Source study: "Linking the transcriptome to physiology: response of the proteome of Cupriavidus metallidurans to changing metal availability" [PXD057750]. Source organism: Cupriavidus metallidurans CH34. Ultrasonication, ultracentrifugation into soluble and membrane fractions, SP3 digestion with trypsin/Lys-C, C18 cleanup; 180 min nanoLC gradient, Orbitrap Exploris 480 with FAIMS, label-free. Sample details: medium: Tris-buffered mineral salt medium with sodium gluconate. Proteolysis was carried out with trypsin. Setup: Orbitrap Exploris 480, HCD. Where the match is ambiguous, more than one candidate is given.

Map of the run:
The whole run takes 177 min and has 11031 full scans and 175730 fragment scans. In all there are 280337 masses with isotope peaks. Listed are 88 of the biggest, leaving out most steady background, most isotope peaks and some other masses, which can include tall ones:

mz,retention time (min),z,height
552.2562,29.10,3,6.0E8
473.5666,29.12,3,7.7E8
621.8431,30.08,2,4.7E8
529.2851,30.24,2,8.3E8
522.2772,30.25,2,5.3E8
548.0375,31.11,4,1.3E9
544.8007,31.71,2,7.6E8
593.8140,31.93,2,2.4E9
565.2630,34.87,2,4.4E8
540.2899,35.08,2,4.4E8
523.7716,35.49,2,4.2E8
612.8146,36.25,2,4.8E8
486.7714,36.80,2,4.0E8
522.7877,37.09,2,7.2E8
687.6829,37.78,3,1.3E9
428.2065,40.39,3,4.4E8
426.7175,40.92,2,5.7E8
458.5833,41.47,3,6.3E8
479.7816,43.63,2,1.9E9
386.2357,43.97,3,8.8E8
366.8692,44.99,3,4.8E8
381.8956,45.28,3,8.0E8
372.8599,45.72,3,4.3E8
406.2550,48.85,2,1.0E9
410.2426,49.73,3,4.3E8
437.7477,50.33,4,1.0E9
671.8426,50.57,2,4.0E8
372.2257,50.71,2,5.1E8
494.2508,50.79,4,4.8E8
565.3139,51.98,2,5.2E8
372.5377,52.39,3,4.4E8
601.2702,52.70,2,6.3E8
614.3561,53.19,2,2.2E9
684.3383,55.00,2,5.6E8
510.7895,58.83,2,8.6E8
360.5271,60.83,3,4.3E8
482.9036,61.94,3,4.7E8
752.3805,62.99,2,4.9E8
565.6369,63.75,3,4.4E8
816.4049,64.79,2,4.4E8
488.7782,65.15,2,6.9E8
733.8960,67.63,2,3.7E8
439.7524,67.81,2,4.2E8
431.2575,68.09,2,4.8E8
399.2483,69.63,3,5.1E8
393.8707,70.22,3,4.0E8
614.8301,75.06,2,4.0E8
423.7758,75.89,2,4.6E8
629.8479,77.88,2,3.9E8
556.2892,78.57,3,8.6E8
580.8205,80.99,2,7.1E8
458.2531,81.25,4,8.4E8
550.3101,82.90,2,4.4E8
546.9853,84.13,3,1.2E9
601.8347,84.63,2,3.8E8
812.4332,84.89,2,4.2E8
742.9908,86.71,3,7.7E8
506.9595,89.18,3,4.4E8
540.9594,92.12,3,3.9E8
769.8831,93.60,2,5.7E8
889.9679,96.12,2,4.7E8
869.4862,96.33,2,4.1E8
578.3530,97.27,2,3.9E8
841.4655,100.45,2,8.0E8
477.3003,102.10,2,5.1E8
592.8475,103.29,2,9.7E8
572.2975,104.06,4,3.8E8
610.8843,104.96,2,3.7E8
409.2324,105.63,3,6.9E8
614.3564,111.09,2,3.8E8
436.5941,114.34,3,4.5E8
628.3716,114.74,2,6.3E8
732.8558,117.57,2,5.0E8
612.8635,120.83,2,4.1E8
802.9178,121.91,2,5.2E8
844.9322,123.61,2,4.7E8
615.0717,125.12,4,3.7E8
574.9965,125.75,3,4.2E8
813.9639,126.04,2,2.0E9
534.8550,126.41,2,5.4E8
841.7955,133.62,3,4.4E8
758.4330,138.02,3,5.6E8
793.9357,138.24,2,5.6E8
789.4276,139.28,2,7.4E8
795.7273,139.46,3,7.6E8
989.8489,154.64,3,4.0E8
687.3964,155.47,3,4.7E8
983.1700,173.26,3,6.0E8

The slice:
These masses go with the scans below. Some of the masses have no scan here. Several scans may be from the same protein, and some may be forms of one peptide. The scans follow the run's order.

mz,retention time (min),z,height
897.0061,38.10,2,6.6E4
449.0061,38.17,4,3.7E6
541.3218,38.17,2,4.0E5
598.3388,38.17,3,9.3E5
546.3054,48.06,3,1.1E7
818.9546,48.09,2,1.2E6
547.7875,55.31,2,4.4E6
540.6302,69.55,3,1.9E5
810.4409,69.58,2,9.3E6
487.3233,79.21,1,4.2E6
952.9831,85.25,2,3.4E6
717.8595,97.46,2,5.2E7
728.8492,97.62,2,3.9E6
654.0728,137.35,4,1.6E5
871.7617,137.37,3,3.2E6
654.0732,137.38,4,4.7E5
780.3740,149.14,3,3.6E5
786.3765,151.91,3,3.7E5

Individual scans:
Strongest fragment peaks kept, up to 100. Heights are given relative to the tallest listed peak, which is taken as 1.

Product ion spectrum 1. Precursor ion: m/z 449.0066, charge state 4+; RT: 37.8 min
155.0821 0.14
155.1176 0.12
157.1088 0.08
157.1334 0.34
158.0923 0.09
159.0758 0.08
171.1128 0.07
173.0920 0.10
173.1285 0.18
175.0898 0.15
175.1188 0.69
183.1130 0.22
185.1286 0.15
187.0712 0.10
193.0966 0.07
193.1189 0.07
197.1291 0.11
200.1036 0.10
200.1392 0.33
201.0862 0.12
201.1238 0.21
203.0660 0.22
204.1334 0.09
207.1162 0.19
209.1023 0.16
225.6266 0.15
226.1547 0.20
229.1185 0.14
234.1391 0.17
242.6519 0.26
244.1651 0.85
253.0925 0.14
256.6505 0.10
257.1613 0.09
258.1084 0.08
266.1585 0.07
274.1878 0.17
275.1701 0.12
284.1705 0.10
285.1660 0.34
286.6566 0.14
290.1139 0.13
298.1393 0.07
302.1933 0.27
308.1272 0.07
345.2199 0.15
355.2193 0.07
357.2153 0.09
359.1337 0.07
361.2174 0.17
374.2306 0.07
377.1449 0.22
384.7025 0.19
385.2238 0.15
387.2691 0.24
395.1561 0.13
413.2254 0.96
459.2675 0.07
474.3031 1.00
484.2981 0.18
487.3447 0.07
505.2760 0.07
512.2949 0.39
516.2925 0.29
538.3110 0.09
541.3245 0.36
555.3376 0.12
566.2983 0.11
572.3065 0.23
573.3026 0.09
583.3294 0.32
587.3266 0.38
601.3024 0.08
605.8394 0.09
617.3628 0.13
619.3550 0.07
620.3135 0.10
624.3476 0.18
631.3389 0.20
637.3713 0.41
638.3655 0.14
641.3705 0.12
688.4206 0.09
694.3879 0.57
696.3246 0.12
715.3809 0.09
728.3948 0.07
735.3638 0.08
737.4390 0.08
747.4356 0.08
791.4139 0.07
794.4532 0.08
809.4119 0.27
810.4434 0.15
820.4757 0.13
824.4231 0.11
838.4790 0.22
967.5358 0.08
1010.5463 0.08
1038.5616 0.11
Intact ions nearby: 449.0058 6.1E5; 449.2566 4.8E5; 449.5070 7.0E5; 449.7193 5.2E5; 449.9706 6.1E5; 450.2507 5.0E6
Sequence: RQQVAEPLRQEITPK, confident
Source protein: ATP-dependent protease ATPase subunit HslU (hslU, Q1LS58)
Identified fragments: 207.12 [b3 2+], 226.15 [y2-H2O], 244.17 [y2], 256.65 [b4 2+], 285.17 [b2], 298.14 [int(AEP)], 361.22 [y9 3+], 385.22 [a3], 413.23 [b3], 484.30 [a4], 512.29 [b4], 541.32 [y9 2+], 555.34 [a5], 566.30 [b5-NH3], 583.33 [b5], 605.84 [y10 2+], 624.35 [int(PLRQE)], 641.37 [y11 2+], 791.41 [b7-H2O], 810.44 [y14-NH3 2+]

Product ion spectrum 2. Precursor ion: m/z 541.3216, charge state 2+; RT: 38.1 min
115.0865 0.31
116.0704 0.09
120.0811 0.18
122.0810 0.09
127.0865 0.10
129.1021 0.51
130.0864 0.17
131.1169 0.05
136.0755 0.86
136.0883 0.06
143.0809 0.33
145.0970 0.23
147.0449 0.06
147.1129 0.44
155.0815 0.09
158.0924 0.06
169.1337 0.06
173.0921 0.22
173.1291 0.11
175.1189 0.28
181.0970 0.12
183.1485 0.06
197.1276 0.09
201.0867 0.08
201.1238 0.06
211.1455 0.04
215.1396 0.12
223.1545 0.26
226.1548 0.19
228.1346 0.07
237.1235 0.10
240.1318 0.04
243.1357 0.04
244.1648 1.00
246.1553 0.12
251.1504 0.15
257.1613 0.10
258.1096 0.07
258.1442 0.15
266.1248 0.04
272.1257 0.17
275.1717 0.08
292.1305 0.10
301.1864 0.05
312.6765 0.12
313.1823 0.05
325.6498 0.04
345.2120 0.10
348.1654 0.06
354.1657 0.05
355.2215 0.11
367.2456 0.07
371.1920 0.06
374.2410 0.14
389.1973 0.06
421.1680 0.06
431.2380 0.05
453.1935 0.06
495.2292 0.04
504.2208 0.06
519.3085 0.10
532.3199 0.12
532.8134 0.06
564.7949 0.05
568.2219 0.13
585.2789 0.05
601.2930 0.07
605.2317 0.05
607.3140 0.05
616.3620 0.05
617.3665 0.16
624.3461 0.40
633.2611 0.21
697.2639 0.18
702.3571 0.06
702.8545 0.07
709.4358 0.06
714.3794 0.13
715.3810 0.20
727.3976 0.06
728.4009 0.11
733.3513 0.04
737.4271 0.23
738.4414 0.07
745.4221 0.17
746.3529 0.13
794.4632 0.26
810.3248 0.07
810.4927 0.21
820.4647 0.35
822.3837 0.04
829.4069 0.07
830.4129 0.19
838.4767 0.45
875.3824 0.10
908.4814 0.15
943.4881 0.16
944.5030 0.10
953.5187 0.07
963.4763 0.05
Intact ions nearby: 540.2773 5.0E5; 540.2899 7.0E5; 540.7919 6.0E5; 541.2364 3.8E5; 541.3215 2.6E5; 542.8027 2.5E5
Sequence: PLRQEITPK, confident
Source protein: ATP-dependent protease ATPase subunit HslU (hslU, Q1LS58)
Identified fragments: 129.10 [y1-H2O], 130.09 [y1-NH3], 147.11 [y1], 183.15 [a2], 211.15 [b2], 226.15 [y2-H2O], 244.16 [y2], 312.68 [b5 2+], 345.21 [y3], 367.25 [b3], 371.19 [int(QEI)], 532.32 [precursor-H2O 2+], 532.81 [precursor-NH3 2+], 607.31 [b5-NH3], 624.35 [b5], 709.44 [a6], 737.43 [b6], 820.46 [b7-H2O], 838.48 [b7]

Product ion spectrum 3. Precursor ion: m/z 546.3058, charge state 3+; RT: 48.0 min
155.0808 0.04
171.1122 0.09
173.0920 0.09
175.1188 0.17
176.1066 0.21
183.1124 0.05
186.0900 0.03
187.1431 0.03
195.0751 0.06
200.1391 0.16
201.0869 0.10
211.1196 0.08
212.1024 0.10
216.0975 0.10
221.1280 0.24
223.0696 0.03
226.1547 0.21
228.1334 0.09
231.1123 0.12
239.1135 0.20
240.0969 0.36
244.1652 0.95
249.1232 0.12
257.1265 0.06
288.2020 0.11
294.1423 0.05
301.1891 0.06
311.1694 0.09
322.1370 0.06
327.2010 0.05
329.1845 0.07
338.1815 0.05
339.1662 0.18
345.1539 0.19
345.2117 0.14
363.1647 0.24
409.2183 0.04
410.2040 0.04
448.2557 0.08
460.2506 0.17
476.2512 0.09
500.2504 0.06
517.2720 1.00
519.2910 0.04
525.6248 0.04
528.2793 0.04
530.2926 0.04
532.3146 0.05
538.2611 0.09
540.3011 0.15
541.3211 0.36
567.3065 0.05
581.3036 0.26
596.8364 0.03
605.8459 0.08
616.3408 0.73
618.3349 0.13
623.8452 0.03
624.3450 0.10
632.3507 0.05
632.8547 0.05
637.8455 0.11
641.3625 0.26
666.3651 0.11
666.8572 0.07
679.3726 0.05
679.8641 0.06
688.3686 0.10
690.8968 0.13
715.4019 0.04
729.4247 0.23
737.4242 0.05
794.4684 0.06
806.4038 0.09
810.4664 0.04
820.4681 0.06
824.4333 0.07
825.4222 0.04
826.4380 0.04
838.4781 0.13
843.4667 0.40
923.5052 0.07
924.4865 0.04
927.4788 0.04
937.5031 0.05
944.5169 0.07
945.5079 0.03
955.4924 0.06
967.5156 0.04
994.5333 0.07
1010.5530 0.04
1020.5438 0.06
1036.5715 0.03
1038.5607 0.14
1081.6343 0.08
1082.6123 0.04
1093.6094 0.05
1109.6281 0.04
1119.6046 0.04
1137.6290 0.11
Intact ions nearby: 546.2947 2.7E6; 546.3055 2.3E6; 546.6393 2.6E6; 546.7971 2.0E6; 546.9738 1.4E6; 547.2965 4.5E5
Compared with scan 1, this peptide measures about 156.10 Da lighter. Recurring here: scan 1's y2, y9 2+, y10 2+ and y11 2+. Shifted by that mass: scan 1's b3 to 257.13 (b2 here).
Sequence: QQVAEPLRQEITPK, confident
Source protein: ATP-dependent protease ATPase subunit HslU (hslU, Q1LS58)
Identified fragments: 171.11 [int(VA)], 173.09 [int(AE-CO)], 200.14 [int(QV-CO)], 201.09 [int(AE)], 226.15 [y2-H2O], 228.13 [int(QV)], 239.11 [b2-H2O], 240.10 [b2-NH3], 244.17 [y2], 257.13 [b2], 327.20 [y3-H2O], 338.18 [b3-H2O], 339.17 [b3-NH3], 345.21 [y3], 409.22 [b4-H2O], 410.20 [b4-NH3], 517.27 [b9-NH3 2+], 532.31 [y9-H2O 2+], 538.26 [b5-H2O], 540.30 [precursor-H2O 3+], 541.32 [y9 2+], 581.30 [b10-H2O 2+], 596.84 [y10-H2O 2+], 605.85 [y10 2+], 624.35 [int(PLRQE)], 632.35 [y11-H2O 2+], 632.85 [y11-NH3 2+], 637.85 [b11-H2O 2+], 641.36 [y11 2+], 688.37 [b12-H2O 2+], 690.90 [y12 2+], 715.40 [y6], 1081.63 [y9]
Probably co-isolated: FTNLVGPSTR, charge 2, m/z 546.30; its peaks: 175.12 [y1], 249.12 [b2], 363.16 [b3], 460.25 [y4], 476.25 [b4], 616.34 [y6], 729.42 [y7], 843.47 [y8], 944.52 [y9]

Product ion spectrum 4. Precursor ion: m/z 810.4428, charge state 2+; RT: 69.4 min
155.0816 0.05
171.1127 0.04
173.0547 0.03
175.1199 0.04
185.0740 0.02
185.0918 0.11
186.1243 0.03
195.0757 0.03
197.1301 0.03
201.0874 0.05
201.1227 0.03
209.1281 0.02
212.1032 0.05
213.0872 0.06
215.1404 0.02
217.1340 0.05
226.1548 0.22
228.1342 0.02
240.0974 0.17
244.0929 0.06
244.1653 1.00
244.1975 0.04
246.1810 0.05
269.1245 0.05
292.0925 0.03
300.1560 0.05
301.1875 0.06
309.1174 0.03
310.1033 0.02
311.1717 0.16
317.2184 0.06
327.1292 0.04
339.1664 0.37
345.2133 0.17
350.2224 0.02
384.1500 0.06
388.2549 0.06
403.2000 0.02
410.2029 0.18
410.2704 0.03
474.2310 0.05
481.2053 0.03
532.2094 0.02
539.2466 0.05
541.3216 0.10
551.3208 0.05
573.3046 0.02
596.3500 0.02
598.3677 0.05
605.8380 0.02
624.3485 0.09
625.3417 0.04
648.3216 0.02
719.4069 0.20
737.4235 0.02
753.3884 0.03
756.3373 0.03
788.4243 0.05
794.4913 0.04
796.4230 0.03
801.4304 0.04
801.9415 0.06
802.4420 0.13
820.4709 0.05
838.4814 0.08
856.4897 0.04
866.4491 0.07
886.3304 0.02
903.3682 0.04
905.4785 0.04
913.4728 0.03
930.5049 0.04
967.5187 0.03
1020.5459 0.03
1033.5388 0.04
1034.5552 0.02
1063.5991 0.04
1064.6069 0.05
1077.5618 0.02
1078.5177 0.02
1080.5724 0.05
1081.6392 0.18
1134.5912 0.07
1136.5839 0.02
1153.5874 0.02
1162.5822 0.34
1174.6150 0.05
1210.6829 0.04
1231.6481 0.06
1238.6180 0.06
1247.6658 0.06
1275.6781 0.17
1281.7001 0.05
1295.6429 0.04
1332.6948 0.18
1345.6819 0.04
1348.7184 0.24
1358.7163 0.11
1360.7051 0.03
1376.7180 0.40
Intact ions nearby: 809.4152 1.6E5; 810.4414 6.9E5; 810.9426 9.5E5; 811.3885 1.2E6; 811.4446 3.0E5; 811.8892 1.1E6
Relative to scan 3, this peptide measures about 17.02 Da lighter. The peaks in common include that scan's y2, y3, y9, y9 2+ and y10 2+. Shifted by that mass: scan 3's b2 to 240.10.
Sequence: [Gln->pyro-Glu]-QQVAEPLRQEITPK, confident
Source protein: ATP-dependent protease ATPase subunit HslU (hslU, Q1LS58)
Identified fragments: 171.11 [int(VA)], 197.13 [int(IT-H2O)], 201.09 [int(AE)], 212.10 [a2], 215.14 [int(IT)], 226.15 [y2-H2O], 228.13 [int(QV)], 240.10 [b2], 244.17 [y2], 300.16 [int(VAE)], 311.17 [a3], 339.17 [b3], 345.21 [y3], 410.20 [b4], 539.25 [b5], 541.32 [y9 2+], 605.84 [y10 2+], 624.35 [int(PLRQE)], 801.43 [precursor-H2O 2+], 905.48 [b8], 1033.54 [b9], 1064.61 [y9-NH3], 1081.64 [y9], 1134.59 [a10], 1162.58 [b10], 1210.68 [y10], 1247.67 [a11], 1275.68 [b11], 1281.70 [y11], 1348.72 [a12], 1358.72 [b12-H2O], 1376.72 [b12]

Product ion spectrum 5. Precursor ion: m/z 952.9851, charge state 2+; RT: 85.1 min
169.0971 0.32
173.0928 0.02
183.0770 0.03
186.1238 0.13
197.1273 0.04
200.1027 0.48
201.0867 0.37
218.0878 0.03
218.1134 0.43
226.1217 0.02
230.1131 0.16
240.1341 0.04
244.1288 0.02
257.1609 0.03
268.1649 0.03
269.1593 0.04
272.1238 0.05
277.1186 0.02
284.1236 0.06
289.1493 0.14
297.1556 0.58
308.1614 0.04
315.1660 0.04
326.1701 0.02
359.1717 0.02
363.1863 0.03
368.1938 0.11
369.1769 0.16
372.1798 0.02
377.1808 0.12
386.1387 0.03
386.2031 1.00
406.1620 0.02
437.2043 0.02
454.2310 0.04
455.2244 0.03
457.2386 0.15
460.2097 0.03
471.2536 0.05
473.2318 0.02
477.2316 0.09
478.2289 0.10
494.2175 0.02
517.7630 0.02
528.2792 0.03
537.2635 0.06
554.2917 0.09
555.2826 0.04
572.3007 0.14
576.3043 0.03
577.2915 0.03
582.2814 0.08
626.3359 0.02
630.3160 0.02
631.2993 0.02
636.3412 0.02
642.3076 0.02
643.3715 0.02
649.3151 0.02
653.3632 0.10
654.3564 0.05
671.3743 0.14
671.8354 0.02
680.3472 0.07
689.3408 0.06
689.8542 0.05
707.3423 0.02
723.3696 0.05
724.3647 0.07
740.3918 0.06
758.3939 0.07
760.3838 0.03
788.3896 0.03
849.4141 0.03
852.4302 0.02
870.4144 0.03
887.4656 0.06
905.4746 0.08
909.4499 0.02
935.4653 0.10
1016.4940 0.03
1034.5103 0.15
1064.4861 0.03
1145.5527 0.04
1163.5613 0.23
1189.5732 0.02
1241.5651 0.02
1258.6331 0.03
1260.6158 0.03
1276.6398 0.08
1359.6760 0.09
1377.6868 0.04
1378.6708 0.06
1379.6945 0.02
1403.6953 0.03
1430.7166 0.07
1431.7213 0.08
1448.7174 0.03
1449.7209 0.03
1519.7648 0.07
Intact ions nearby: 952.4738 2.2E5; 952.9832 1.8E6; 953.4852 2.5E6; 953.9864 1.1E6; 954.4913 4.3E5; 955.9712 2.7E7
Sequence: VADK[Carbamidomethyl]TVSFEELTAAPAQA, tentative; else [Carbamidomethyl]-VADKTVSFEELTAAPAQA, doubtful
Too few site-determining ions to place the modification firmly.
Source protein: Trigger factor (tig, Q1LM61), if the peptide is right
Identified fragments (first sequence): 169.10 [int(AP)], 173.09 [int(TA)], 200.10 [y2-H2O], 201.09 [y2-NH3], 218.11 [y2], 240.13 [int(AAP)], 244.13 [int(TAA)], 272.12 [y3-NH3], 277.12 [int(FE)], 289.15 [y3], 297.16 [int(PAQ)], 368.19 [y4-H2O], 369.18 [y4-NH3], 386.20 [y4], 406.16 [int(FEE)], 454.23 [b4-NH3], 457.24 [y5], 471.25 [b4], 473.23 [int(ADK[Carbamidomethyl]T)], 517.76 [b9 2+], 528.28 [y6], 554.29 [b5-H2O], 555.28 [b5-NH3], 572.30 [b5], 582.28 [b10 2+], 630.32 [b11-NH3 2+], 643.37 [a6], 653.36 [b6-H2O], 654.36 [b6-NH3], 671.37 [b6], 680.35 [b12-H2O 2+], 689.34 [b12 2+], 740.39 [b7-H2O], 758.39 [b7], 760.38 [b14 2+], 887.47 [b8-H2O], 905.47 [b8], 1016.49 [b9-H2O], 1034.51 [b9], 1145.55 [b10-H2O], 1163.56 [b10], 1258.63 [b11-H2O], 1276.64 [b11], 1359.68 [b12-H2O], 1377.69 [b12], 1430.72 [b13-H2O], 1431.72 [b13-NH3], 1448.72 [b13], 1449.72 [b13 iso1], 1519.76 [b14]

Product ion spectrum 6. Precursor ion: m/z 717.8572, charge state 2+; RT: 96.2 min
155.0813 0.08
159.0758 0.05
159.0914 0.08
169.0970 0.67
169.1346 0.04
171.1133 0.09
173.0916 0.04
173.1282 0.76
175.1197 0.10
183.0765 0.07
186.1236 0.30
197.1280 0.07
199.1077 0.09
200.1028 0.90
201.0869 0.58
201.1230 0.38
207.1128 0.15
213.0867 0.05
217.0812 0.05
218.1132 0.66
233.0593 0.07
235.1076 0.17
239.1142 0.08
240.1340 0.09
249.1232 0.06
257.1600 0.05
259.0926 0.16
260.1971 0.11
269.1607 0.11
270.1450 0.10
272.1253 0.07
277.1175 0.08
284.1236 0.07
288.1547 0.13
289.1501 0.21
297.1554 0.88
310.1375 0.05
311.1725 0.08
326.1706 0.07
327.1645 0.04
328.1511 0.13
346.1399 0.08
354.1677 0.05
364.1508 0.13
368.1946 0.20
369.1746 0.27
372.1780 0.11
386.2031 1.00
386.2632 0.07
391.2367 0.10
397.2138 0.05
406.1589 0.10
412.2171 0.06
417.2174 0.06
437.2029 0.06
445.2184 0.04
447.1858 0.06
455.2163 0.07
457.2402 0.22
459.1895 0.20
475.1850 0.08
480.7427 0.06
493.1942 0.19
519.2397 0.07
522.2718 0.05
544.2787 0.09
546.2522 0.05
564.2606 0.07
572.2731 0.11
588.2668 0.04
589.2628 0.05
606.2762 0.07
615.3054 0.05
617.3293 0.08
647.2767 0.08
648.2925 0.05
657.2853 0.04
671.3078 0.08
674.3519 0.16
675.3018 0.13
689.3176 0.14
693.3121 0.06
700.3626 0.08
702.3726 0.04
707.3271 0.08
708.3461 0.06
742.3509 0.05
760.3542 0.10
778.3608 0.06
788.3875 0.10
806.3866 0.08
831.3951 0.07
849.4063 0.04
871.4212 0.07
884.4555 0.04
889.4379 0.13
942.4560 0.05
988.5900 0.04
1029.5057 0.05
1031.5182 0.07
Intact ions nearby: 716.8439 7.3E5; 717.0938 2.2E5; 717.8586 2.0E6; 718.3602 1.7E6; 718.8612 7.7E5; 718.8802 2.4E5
Sequence: TVSFEELTAAPAQA, confident
Source protein: Trigger factor (tig, Q1LM61)
Identified fragments: 173.13 [a2], 200.10 [y2-H2O], 201.09 [y2-NH3], 201.12 [b2], 218.11 [y2], 240.13 [int(AAP)], 270.15 [b3-H2O], 272.13 [y3-NH3], 288.15 [b3], 289.15 [y3], 297.16 [int(PAQ)], 311.17 [int(AAPA)], 346.14 [int(SFE-H2O)], 354.17 [int(EEL-H2O)], 364.15 [int(SFE)], 368.19 [y4-H2O], 369.17 [y4-NH3], 372.18 [int(EEL)], 386.20 [y4], 406.16 [int(FEE)], 457.24 [y5], 493.19 [int(SFEE)], 546.25 [b5-H2O], 564.26 [b5], 675.30 [b6-H2O], 693.31 [b6], 788.39 [b7-H2O], 806.39 [b7]

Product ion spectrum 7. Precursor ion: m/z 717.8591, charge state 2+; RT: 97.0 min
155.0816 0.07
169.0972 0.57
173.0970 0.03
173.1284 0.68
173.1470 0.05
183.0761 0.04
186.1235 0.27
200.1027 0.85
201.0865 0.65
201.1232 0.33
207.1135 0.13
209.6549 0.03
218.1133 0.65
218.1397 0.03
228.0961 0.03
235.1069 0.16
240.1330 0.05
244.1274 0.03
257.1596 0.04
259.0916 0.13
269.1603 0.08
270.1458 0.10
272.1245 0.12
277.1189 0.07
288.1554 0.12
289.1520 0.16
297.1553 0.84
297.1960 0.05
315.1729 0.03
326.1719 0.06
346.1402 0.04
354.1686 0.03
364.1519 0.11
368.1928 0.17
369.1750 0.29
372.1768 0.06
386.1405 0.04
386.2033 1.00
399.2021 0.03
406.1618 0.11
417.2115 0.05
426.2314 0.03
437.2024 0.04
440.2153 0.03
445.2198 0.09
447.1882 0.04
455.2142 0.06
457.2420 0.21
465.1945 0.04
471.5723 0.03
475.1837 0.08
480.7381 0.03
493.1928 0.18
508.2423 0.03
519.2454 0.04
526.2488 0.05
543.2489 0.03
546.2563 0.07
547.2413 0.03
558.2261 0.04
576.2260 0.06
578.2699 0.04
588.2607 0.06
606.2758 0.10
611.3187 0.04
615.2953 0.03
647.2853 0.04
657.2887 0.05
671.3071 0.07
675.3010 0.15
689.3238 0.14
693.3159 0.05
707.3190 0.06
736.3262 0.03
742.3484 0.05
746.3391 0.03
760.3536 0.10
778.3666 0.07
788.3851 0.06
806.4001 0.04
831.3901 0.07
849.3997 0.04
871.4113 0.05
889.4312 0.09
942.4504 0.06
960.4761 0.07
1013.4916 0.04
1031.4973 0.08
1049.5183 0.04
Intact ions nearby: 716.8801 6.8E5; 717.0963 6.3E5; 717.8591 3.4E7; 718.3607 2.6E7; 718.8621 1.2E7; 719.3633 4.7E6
The same precursor as scan 6. The peaks in common include that scan's b2, b3, b6, b7, y2, y3, y4 and y5.
Sequence: TVSFEELTAAPAQA, confident
Source protein: Trigger factor (tig, Q1LM61)
Identified fragments: 169.10 [int(AP)], 173.13 [a2], 200.10 [y2-H2O], 201.09 [y2-NH3], 201.12 [b2], 207.11 [int(SF-CO)], 218.11 [y2], 235.11 [int(SF)], 240.13 [int(AAP)], 259.09 [int(EE)], 270.15 [b3-H2O], 272.12 [y3-NH3], 277.12 [int(FE)], 288.16 [b3], 289.15 [y3], 297.16 [int(PAQ)], 346.14 [int(SFE-H2O)], 354.17 [int(EEL-H2O)], 364.15 [int(SFE)], 368.19 [y4-H2O], 369.18 [y4-NH3], 372.18 [int(EEL)], 386.20 [y4], 406.16 [int(FEE)], 417.21 [b4-H2O], 440.22 [y5-NH3], 457.24 [y5], 493.19 [int(SFEE)], 519.25 [int(FEEL)], 546.26 [b5-H2O], 611.32 [y7-H2O], 675.30 [b6-H2O], 693.32 [b6], 788.39 [b7-H2O], 806.40 [b7], 889.43 [b8-H2O], 960.48 [b9-H2O], 1031.50 [b10-H2O], 1049.52 [b10]

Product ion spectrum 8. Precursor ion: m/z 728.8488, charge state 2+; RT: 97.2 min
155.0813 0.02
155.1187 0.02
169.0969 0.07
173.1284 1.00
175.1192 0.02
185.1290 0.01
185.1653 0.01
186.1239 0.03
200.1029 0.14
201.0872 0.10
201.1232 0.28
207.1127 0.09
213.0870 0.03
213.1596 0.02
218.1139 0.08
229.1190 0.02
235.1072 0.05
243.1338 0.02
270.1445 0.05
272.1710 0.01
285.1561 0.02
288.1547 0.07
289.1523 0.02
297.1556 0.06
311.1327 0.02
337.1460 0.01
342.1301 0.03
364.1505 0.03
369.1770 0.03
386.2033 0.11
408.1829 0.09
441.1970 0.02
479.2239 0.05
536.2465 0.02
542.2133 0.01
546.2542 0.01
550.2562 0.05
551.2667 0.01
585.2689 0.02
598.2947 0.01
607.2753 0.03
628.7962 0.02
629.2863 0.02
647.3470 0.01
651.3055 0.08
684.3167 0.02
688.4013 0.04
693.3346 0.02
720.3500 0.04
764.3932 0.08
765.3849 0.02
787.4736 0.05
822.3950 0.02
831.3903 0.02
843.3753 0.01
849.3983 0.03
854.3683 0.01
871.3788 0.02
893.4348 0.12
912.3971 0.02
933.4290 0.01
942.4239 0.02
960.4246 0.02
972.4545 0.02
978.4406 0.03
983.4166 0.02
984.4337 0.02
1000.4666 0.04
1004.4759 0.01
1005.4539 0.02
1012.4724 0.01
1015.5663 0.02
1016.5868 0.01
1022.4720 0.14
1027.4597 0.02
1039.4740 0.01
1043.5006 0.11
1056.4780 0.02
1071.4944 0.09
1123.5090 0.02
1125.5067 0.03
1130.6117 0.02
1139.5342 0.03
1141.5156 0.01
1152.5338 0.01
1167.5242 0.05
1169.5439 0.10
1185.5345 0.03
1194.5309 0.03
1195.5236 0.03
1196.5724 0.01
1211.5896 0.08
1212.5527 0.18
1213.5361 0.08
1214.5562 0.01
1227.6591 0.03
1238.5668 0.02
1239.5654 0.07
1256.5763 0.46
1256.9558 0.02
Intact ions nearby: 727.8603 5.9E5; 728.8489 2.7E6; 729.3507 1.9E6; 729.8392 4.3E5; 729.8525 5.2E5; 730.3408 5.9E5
Sequence: not identified

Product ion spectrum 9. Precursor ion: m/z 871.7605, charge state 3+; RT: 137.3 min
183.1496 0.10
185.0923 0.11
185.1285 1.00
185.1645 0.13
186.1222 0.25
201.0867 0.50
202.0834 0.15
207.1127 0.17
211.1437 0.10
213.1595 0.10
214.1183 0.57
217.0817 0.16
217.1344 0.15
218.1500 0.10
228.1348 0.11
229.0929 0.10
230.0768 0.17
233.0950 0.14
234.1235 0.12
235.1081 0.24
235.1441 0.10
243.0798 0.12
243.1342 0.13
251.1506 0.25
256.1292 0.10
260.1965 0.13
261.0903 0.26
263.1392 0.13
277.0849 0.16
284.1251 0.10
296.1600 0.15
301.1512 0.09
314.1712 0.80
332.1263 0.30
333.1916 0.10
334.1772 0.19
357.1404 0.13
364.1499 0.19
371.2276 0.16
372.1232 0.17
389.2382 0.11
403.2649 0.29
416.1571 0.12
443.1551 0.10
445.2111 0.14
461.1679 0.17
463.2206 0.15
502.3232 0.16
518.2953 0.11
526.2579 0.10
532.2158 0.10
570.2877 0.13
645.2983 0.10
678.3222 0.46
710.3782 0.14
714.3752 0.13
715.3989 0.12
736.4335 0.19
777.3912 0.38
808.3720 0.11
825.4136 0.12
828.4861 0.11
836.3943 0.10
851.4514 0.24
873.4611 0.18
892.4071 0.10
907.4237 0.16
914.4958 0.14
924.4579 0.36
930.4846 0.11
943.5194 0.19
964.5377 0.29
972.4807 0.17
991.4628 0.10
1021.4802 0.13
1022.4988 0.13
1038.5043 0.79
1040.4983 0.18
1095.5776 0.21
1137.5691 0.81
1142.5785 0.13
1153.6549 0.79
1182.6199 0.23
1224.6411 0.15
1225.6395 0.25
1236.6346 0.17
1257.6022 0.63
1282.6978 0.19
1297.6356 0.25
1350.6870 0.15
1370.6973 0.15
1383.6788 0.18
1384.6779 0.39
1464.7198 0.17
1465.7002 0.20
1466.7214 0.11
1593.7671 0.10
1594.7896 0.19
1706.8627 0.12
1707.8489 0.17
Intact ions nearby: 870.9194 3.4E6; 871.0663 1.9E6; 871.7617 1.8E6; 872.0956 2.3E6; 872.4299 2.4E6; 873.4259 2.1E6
Sequence: LAEMEAYVLENNVVNFVC[Carbamidomethyl]DK[Carbamidomethyl]AK, fairly confident
Source protein: Trigger factor (tig, Q1LM61)
Identified fragments: 185.13 [b2], 218.15 [y2], 296.16 [b3-H2O], 314.17 [b3], 332.13 [int(AEM)], 334.18 [int(AYV)], 364.15 [int(EAY)], 403.26 [y3], 445.21 [b4], 461.17 [int(AEME)], 463.22 [int(EAYV)], 518.30 [y4], 532.22 [int(C[Carbamidomethyl]DK[Carbamidomethyl]A)], 645.30 [b6], 678.32 [y5], 777.39 [y6], 907.42 [b8], 924.46 [y7], 1021.48 [y8-NH3], 1038.50 [y8], 1137.57 [y9], 1236.63 [y10], 1350.69 [y11], 1464.72 [y12], 1593.77 [y13], 1706.86 [y14]

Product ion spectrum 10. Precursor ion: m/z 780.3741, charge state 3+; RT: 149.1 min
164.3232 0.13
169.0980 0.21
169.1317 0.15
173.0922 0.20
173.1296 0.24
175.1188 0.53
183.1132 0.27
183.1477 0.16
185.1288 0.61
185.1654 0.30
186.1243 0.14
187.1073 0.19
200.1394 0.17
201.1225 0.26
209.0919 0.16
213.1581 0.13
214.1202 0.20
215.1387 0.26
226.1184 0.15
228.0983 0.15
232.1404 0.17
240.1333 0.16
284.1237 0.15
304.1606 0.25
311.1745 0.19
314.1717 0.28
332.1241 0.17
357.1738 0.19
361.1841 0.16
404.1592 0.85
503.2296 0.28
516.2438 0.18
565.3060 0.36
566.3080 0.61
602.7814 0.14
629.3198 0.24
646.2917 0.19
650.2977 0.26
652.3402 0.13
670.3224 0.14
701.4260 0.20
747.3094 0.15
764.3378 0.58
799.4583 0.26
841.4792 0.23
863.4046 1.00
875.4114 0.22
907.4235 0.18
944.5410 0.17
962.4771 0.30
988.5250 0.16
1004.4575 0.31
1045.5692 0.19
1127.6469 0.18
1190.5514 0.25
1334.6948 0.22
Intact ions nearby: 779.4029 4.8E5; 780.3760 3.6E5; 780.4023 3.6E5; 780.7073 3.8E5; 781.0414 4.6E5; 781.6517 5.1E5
Relative to scan 9, the neutral mass is about 274.16 Da lighter. Shared peaks include that scan's b2, b3 and b8. Shifted by that mass: scan 9's y5 to 404.16 (y3 here), y6 to 503.23 (y4 here), y7 to 650.30 (y5 here), y8 to 764.34 (y6 here), y9 to 863.40 (y7 here).
Sequence: LAEMEAYVLENNVVNFVC[Carbamidomethyl]D[Dehydrated]K, fairly confident
Source protein: Trigger factor (tig, Q1LM61)
Identified fragments: 185.13 [b2], 226.12 [y2-H2O], 314.17 [b3], 404.16 [y3], 503.23 [y4], 650.30 [y5], 747.31 [y6-NH3], 764.34 [y6], 863.40 [y7], 907.42 [b8], 962.48 [y8], 1004.46 [y17-H2O 2+], 1190.55 [y10]

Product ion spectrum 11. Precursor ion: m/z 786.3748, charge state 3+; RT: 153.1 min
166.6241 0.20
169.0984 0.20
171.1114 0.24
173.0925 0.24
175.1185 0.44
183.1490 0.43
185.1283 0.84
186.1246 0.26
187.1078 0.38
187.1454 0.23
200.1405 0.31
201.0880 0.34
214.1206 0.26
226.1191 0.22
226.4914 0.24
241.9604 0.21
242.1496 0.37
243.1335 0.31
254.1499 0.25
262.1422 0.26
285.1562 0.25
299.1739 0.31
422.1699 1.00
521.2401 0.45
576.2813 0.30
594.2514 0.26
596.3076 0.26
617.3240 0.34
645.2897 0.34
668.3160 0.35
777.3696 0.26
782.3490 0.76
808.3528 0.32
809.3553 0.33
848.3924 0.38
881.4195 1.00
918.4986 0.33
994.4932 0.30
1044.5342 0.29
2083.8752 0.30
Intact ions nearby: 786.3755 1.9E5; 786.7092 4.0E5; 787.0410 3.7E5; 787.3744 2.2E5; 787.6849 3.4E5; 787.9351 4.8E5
Compared with scan 10, this peptide measures about 18.00 Da heavier. Shared peaks include that scan's b2. Moved by the same mass: that scan's y3 to 422.17, y4 to 521.24, y6 to 782.35, y7 to 881.42.
Sequence: LAEMEAYVLENNVVNFVC[Carbamidomethyl]DK, fairly confident
Source protein: Trigger factor (tig, Q1LM61)
Identified fragments: 185.13 [b2], 262.14 [y2], 422.17 [y3], 521.24 [y4], 645.29 [b6], 782.35 [y6], 808.35 [b7], 809.36 [b7 iso1], 881.42 [y7]

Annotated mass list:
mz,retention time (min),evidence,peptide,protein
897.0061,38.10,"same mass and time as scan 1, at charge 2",RQQVAEPLRQEITPK,hslU
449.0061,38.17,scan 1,RQQVAEPLRQEITPK,hslU
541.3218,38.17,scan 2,PLRQEITPK,hslU
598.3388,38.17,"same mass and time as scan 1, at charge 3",RQQVAEPLRQEITPK,hslU
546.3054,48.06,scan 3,QQVAEPLRQEITPK,hslU
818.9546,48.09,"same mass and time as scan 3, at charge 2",QQVAEPLRQEITPK,hslU
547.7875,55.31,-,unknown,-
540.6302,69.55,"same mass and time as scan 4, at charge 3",[Gln->pyro-Glu]-QQVAEPLRQEITPK,hslU
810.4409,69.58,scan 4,[Gln->pyro-Glu]-QQVAEPLRQEITPK,hslU
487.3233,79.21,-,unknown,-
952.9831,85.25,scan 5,VADK[Carbamidomethyl]TVSFEELTAAPAQA (uncertain),"tig, if the peptide is right"
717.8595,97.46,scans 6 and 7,TVSFEELTAAPAQA,tig
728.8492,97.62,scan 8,unknown,-
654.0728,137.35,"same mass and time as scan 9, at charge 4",LAEMEAYVLENNVVNFVC[Carbamidomethyl]DK[Carbamidomethyl]AK,tig
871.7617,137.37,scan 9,LAEMEAYVLENNVVNFVC[Carbamidomethyl]DK[Carbamidomethyl]AK,tig
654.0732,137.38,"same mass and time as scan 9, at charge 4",LAEMEAYVLENNVVNFVC[Carbamidomethyl]DK[Carbamidomethyl]AK,tig
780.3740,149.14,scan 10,LAEMEAYVLENNVVNFVC[Carbamidomethyl]D[Dehydrated]K,tig
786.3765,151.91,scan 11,LAEMEAYVLENNVVNFVC[Carbamidomethyl]DK,tig

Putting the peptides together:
- Scans 1, 2, 3 and 4: 3 peptides of ATP-dependent protease ATPase subunit HslU (hslU, Q1LS58). These scans cover residues 34-48 of its 439 residues.
- Scans 6, 7, 9, 10 and 11: 3 peptides of Trigger factor (tig, Q1LM61). These scans cover residues 410-431 and 436-449 of its 449 residues. Scan 5 may belong here too.